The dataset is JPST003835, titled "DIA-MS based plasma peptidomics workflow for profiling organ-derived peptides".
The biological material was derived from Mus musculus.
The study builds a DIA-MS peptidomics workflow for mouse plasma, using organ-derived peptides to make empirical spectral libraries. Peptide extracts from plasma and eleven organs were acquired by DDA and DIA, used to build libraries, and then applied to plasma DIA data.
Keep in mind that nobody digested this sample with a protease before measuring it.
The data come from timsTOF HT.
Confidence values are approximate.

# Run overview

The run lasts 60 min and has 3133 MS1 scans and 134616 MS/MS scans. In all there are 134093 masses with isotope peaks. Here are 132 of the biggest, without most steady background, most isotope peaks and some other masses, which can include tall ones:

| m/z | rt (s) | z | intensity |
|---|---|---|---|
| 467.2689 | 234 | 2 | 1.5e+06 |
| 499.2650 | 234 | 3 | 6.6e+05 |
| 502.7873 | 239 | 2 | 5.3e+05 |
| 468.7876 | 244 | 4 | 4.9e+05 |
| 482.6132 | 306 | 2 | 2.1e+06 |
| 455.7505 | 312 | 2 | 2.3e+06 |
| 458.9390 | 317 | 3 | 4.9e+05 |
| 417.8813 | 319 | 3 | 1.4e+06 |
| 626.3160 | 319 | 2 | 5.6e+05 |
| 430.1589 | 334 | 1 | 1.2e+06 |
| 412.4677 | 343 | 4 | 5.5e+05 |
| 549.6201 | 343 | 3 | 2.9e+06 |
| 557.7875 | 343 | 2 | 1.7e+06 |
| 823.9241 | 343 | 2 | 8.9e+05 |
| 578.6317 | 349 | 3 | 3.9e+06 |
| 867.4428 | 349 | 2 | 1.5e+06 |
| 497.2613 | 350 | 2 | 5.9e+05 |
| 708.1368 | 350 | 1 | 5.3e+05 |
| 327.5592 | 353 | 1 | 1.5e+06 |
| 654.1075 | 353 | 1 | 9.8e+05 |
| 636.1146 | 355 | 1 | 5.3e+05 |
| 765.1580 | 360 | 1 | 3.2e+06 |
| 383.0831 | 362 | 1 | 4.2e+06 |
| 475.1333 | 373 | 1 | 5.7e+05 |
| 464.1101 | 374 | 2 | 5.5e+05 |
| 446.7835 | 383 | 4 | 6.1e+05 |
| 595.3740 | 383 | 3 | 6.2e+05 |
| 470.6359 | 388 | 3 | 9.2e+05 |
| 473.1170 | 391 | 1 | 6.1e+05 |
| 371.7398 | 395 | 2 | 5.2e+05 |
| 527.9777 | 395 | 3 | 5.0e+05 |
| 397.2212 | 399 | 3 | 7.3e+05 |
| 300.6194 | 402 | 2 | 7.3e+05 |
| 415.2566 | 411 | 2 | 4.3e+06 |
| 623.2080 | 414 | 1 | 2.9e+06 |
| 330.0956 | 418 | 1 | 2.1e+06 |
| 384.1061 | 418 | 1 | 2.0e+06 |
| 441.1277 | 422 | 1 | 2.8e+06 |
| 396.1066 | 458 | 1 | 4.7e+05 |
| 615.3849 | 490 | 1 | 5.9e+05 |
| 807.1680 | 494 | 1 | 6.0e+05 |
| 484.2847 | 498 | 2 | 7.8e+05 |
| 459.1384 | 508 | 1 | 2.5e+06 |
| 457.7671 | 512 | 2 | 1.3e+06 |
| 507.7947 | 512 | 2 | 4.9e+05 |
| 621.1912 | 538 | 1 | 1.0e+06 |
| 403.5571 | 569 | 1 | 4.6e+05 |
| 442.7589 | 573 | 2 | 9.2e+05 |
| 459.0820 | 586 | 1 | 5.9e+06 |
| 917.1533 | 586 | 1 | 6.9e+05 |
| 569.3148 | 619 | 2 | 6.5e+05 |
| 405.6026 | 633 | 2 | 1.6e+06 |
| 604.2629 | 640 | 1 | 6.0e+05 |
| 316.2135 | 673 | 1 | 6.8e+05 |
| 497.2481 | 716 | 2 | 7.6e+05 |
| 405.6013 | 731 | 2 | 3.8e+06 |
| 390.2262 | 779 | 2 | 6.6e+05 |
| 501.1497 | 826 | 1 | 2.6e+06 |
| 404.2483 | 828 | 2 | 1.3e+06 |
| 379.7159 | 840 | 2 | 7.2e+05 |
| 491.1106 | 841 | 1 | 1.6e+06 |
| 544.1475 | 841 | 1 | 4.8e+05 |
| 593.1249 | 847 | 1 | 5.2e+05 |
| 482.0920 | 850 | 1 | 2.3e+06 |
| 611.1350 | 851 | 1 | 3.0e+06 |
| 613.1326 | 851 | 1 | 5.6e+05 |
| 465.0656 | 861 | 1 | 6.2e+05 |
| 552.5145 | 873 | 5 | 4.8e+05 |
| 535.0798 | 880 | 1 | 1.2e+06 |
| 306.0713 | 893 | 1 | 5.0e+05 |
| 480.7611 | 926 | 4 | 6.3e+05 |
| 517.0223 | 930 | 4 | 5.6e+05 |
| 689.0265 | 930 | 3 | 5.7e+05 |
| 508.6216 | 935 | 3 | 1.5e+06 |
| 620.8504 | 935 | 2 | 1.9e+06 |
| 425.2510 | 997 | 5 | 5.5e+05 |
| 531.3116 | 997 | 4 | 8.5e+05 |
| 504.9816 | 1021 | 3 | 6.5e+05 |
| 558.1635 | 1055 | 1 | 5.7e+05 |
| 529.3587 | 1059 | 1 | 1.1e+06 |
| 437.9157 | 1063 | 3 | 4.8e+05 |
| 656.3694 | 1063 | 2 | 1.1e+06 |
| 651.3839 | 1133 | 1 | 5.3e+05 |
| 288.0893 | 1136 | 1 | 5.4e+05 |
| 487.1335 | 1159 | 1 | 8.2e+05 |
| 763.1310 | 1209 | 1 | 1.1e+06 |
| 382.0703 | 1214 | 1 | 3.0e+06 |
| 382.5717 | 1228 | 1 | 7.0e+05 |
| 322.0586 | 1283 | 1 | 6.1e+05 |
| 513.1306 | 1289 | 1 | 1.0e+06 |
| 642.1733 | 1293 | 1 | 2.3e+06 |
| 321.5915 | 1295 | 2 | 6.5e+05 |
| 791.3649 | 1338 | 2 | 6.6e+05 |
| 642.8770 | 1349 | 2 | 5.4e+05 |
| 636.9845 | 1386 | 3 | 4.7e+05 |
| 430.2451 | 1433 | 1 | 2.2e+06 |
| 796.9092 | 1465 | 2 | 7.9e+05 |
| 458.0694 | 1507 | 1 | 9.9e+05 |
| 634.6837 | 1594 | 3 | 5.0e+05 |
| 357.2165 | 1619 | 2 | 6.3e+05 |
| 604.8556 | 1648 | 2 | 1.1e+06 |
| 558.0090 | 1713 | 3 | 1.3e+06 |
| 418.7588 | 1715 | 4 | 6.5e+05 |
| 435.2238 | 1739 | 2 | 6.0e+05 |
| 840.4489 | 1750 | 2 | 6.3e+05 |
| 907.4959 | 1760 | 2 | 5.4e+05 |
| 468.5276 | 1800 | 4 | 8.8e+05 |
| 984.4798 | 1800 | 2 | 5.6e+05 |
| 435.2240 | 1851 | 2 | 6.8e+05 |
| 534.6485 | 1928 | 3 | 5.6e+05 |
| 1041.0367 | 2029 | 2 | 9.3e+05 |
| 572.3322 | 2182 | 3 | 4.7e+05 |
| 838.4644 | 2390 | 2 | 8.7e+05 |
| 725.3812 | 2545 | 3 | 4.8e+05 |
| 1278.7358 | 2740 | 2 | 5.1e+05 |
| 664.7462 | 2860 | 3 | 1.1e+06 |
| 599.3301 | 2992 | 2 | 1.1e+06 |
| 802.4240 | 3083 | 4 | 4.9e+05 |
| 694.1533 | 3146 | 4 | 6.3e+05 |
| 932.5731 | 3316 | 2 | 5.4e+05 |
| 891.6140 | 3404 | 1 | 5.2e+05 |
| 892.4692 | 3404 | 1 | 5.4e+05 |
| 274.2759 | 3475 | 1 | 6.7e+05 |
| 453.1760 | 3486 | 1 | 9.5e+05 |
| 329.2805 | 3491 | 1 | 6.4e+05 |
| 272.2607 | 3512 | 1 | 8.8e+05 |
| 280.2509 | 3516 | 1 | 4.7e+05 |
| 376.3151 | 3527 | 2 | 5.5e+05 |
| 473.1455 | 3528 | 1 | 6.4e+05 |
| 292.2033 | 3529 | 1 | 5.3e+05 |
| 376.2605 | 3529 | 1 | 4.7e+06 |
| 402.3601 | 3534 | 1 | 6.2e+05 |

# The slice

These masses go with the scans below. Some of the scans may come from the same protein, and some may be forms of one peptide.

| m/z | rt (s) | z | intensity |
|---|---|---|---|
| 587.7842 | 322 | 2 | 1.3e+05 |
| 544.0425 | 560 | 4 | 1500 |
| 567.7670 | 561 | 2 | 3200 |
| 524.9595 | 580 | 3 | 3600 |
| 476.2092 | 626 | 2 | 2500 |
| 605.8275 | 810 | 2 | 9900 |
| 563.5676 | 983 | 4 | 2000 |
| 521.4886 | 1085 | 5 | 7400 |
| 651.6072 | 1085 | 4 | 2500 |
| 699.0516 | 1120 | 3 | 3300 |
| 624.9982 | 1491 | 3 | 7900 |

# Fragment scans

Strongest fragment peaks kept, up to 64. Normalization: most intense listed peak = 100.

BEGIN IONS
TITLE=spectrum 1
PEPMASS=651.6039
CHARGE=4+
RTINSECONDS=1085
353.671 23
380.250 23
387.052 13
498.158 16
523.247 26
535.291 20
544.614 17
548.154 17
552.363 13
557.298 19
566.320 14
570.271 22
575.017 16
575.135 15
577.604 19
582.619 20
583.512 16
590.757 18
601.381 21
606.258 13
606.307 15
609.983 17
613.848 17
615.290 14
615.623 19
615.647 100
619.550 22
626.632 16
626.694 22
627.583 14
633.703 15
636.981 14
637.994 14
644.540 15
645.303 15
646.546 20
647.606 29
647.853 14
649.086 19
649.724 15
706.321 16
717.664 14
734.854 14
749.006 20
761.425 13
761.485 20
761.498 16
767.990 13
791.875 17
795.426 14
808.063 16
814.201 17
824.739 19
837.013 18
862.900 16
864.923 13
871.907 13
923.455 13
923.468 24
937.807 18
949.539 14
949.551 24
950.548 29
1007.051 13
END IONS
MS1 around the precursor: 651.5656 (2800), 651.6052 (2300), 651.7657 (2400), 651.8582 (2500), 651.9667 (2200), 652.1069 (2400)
Top candidate: RRYDDPEVQKDTKNVPFKIVR
Estimated confidence: 90%
Identified fragments: y6^2+ = 380.250, y10^2+ = 601.381, y16^2+ = 949.551, y17^2+ = 1007.051, b5 = 706.321, b5^2+ = 353.671, b13^3+ = 544.614, b14^3+ = 582.619, b15^3+ = 615.647, b14-NH3^2+ = 864.923

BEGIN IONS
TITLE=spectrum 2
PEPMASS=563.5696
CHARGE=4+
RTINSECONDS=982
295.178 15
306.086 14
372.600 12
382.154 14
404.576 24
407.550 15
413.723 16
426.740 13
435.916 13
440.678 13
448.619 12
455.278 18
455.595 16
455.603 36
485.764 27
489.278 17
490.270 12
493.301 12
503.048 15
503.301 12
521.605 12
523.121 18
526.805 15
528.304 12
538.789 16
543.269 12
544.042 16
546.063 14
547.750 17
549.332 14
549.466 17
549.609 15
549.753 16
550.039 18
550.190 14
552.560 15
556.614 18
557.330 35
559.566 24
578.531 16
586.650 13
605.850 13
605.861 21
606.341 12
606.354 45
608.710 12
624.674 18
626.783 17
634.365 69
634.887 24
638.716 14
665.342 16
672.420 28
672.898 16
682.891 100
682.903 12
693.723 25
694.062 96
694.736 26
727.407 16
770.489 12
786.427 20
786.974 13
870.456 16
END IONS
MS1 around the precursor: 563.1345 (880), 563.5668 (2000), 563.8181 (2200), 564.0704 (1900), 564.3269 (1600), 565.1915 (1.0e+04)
Top candidate: ATGGNRTKTPGPGAQSALRALAR
Estimated confidence: 90%
Identified fragments: y7 = 770.489, y9^2+ = 493.301, y11^2+ = 557.330, y12^2+ = 605.850, y13^2+ = 634.365, y14^2+ = 682.891, y14^3+ = 455.595, y15^3+ = 489.278, y21^3+ = 693.723, y22^3+ = 727.407, b8 = 786.427, b9-NH3 = 870.456

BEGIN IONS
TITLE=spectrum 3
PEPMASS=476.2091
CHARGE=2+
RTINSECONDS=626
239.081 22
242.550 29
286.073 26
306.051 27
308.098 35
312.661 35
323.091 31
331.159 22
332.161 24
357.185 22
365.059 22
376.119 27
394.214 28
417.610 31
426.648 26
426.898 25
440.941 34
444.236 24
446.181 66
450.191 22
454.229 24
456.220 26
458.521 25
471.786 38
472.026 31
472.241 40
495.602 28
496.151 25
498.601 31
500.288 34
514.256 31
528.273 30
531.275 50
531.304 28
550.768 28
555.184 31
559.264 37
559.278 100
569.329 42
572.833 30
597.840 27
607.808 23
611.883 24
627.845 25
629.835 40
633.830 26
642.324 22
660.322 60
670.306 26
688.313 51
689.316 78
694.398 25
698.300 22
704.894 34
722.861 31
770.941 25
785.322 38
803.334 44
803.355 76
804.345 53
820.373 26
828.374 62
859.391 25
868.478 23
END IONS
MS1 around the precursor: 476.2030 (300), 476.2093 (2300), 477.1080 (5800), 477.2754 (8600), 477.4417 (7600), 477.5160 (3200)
Top candidate: SKDDIENM
Estimated confidence: 45%
Close rivals: anything else [55%]
Identified fragments: b3 = 331.159, b4 = 446.181, b5 = 559.278, b6 = 688.313, y3-NH3 = 376.119, b6-H2O = 670.306, b7-NH3 = 785.322, a5 = 531.275, a6 = 660.322

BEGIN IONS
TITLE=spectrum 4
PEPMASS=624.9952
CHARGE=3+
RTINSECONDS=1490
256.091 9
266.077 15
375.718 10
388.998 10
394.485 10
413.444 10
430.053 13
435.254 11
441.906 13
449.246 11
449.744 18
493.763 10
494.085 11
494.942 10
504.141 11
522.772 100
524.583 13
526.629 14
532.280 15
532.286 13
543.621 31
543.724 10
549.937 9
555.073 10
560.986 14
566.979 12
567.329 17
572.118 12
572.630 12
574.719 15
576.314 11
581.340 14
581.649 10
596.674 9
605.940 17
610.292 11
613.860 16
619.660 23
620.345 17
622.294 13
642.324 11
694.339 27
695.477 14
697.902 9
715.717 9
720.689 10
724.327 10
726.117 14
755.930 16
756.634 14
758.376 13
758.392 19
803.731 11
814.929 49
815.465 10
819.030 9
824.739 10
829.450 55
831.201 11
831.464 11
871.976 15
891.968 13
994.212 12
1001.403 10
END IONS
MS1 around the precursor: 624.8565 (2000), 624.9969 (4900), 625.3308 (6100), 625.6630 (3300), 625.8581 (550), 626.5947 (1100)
Top candidate: MILKIDDIRKPGESEE
Estimated confidence: 90%
Identified fragments: y9^2+ = 522.772, y12^2+ = 694.339, y13^2+ = 758.392, y14^2+ = 814.929, y14^3+ = 543.621, b7 = 829.450

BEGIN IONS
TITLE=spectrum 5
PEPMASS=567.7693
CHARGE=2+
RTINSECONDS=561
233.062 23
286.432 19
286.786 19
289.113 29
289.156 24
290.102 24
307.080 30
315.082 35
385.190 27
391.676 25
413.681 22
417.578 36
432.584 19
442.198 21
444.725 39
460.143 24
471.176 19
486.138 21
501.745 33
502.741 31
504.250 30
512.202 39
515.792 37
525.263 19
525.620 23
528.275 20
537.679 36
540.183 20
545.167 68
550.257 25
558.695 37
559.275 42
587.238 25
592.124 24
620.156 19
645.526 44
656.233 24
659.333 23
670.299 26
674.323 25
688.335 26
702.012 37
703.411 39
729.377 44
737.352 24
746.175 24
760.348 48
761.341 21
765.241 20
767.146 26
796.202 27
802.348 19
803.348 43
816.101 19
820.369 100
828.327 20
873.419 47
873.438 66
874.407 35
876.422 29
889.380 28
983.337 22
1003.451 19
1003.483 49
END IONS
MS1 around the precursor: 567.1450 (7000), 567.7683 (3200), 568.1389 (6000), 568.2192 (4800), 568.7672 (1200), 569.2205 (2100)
Top candidate: SGGLSKDDIEN
Estimated confidence: 80%
Close rivals: anything else [20%]
Identified fragments: y7 = 820.369, b8 = 760.348, b9 = 873.438, b10^2+ = 501.745, y5-H2O = 587.238, y7-H2O = 802.348, y7-NH3 = 803.348

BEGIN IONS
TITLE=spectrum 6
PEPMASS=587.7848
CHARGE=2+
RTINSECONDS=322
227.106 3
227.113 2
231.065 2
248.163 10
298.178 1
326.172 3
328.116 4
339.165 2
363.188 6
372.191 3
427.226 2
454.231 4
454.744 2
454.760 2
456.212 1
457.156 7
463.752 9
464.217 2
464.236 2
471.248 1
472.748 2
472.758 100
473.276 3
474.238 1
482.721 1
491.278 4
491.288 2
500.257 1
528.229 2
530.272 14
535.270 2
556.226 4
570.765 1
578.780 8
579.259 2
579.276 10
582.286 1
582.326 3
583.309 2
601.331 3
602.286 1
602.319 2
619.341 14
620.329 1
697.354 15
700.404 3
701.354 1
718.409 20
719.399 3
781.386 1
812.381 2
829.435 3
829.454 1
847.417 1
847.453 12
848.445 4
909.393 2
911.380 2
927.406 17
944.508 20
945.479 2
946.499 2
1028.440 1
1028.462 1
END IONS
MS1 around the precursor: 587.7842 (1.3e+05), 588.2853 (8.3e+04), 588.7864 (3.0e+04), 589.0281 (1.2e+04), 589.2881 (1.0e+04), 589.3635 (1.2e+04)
Top candidate: DDPEVQKDTK
Estimated confidence: 99%
Identified fragments: y2 = 248.163, y3 = 363.188, y4 = 491.278, y5 = 619.341, y6 = 718.409, y7 = 847.453, y8 = 944.508, y8^2+ = 472.758, y9^2+ = 530.272, b2 = 231.065, b3 = 328.116, b4 = 457.156, b5 = 556.226, b7 = 812.381, b8 = 927.406, b9 = 1028.462, y4-H2O = 473.276, y5-H2O = 601.331, y5-NH3 = 602.319, y6-H2O = 700.404, y7-H2O = 829.435, y8-H2O^2+ = 463.752, b8-H2O = 909.393, a5 = 528.229, prec-H2O^2+ = 578.780, prec-NH3^2+ = 579.276, int PEV = 326.172, int QKD = 372.191, int PEVQ = 454.231, int PEVQK = 582.326, int PEVQKD = 697.354

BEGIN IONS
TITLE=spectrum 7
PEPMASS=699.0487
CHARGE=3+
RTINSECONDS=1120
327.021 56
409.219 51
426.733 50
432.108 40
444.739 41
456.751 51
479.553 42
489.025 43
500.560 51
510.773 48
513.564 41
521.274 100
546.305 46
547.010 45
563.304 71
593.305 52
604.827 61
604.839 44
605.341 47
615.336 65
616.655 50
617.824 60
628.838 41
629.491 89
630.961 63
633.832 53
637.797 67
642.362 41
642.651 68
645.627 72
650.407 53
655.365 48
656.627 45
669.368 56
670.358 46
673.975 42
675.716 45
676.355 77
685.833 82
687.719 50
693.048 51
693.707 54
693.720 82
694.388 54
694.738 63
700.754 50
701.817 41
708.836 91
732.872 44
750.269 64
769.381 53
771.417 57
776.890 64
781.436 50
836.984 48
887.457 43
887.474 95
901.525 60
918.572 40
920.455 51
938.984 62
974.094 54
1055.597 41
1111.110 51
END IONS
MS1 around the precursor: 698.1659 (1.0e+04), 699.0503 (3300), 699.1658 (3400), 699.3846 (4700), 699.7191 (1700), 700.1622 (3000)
Top candidate: ATGGNRTKTPGPGAQSALRALA
Estimated confidence: 60%
Close rivals: anything else [40%]
Identified fragments: y13^2+ = 604.839, y14^2+ = 655.365, b9 = 887.474, b11^2+ = 521.274, b14^2+ = 633.832, b17^2+ = 776.890, b8-NH3 = 769.381, b16-NH3^2+ = 732.872, prec-H2O^3+ = 693.048, y13^2+ isotope = 605.341

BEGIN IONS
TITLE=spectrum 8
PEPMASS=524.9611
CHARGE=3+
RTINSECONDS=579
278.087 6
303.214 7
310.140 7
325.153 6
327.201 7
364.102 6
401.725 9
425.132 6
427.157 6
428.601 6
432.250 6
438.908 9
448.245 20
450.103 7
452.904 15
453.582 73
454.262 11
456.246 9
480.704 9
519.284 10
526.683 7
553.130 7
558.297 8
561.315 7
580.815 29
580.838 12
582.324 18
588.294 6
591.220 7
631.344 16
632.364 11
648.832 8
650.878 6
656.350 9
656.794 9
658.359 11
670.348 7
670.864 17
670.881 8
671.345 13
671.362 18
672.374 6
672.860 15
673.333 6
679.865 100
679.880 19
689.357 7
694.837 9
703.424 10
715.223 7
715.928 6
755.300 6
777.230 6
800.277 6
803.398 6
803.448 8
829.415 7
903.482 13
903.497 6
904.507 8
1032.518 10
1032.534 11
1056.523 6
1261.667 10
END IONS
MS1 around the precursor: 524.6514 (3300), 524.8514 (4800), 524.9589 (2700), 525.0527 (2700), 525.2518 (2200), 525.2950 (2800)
Top candidate: TLPTKETIEQEKR
Estimated confidence: 99%
Identified fragments: y2 = 303.214, y3 = 432.250, y5 = 689.357, y6^2+ = 401.725, y7 = 903.497, y8 = 1032.534, y9^2+ = 580.815, y10 = 1261.667, y10^2+ = 631.344, y11^2+ = 679.865, y11^3+ = 453.582, y5-H2O = 671.345, y11-H2O^2+ = 670.864, y11-NH3^2+ = 671.362, prec-NH3^3+ = 519.284, int PTK = 327.201, int PTKE = 456.246

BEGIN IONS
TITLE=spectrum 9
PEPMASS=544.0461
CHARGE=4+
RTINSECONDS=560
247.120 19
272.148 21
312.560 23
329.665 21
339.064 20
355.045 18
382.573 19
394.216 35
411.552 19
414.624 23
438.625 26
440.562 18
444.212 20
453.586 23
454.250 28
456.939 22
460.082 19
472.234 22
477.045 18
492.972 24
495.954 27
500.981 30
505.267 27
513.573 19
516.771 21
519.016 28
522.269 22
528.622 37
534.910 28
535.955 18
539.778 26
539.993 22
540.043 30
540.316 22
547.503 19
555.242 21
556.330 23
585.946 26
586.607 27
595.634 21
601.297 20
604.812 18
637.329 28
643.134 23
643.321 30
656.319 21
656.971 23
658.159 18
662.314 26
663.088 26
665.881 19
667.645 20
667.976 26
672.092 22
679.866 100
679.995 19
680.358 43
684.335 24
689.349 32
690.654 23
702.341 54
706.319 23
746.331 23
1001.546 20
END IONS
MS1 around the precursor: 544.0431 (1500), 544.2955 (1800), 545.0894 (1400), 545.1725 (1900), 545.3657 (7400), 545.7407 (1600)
Relative to scan 8, the neutral mass is about 600.29 Da heavier. Shared peaks include scan 8's y5, y11^2+ and y11^3+.
Top candidate: TQEKNTLPTKETIEQEKR
Estimated confidence: 60%
Close rivals: anything else [40%]
Identified fragments: y5 = 689.349, y8^2+ = 516.771, y11^2+ = 679.866, y11^3+ = 453.586, b5 = 601.297, b6 = 702.341, y4-NH3^2+ = 272.148, b6-H2O = 684.335, prec-NH3^4+ = 539.778

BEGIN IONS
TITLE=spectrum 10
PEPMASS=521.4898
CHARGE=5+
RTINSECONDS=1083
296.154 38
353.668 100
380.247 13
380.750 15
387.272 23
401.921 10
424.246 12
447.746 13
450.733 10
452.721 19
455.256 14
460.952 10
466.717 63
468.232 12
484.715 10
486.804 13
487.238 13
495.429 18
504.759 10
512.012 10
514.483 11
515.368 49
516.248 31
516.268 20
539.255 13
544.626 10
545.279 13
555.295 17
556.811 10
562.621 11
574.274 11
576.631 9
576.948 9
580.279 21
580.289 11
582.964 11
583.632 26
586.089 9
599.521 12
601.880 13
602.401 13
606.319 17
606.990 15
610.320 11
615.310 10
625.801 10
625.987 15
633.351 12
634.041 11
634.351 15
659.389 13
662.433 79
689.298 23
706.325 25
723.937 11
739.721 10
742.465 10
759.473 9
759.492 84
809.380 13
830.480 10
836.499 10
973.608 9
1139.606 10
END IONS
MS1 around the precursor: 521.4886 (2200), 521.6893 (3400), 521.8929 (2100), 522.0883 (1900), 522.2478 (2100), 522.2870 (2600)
Same neutral mass as scan 1, in a different charge state and at about the same time. Shared peaks include that scan's b5, b5^2+ and y6^2+.
Top candidate: RRYDDPEVQKDTKNVPFKIVR
Estimated confidence: 99%
Identified fragments: y3 = 387.272, y4 = 515.368, y5 = 662.433, y6 = 759.492, y6^2+ = 380.247, y8^2+ = 486.804, y14^2+ = 836.499, b4^2+ = 296.154, b5 = 706.325, b5^2+ = 353.668, b7^2+ = 466.717, b8^2+ = 516.248, b9^2+ = 580.279, b11^3+ = 468.232, b18^3+ = 739.721, y6-NH3 = 742.465, b4-NH3 = 574.274, b5-NH3 = 689.298

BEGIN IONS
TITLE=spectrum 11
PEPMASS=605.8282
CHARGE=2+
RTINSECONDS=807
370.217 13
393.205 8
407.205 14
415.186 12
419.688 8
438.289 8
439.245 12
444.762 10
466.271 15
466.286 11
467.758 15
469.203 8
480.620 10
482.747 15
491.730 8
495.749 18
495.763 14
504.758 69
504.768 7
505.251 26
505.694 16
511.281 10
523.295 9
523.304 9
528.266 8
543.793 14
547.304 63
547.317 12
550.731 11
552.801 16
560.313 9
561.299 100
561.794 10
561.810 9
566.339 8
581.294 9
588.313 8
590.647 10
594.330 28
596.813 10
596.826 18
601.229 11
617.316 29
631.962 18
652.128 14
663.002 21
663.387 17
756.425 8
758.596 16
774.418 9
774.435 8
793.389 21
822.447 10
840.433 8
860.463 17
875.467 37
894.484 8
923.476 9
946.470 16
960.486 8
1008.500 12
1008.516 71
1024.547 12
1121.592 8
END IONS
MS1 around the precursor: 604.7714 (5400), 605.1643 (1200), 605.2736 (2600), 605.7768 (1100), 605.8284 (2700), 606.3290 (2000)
Top candidate: SKHLGAPTTDLA
Estimated confidence: 90%
Identified fragments: y6 = 617.316, b4 = 466.271, b5 = 523.295, b6 = 594.330, b10 = 1008.516, b10^2+ = 504.758, b11 = 1121.592, b11^2+ = 561.299, y9-H2O = 840.433, b8-H2O = 774.418, b9-H2O = 875.467, b10-H2O^2+ = 495.749, a6 = 566.339, prec-H2O^2+ = 596.826, int PTTDL = 528.266

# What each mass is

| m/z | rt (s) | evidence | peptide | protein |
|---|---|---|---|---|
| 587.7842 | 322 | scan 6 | DDPEVQKDTK | Hspa9 |
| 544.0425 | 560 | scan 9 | TQEKNTLPTKETIEQEKR (uncertain) | Tmsb10, if the peptide is right |
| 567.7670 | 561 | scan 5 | SGGLSKDDIEN (uncertain) | Hspa9, if the peptide is right |
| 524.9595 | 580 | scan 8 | TLPTKETIEQEKR | Tmsb10 |
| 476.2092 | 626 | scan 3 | SKDDIENM (only a guess) | Hspa9, if the peptide is right |
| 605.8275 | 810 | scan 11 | SKHLGAPTTDLA | Sipa1 |
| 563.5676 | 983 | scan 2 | ATGGNRTKTPGPGAQSALRALAR | Rps14 |
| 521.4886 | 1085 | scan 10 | RRYDDPEVQKDTKNVPFKIVR | Hspa9 |
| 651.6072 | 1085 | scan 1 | RRYDDPEVQKDTKNVPFKIVR | Hspa9 |
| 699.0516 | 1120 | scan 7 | ATGGNRTKTPGPGAQSALRALA (uncertain) | Rps14, if the peptide is right |
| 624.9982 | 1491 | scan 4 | MILKIDDIRKPGESEE | Cct5 |

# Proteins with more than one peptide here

- Scans 1, 6 and 10: 2 peptides of Stress-70 protein, mitochondrial (Hspa9, P38647). These scans cover residues 126-146 of its 679 residues. Scans 3 and 5 may belong here too.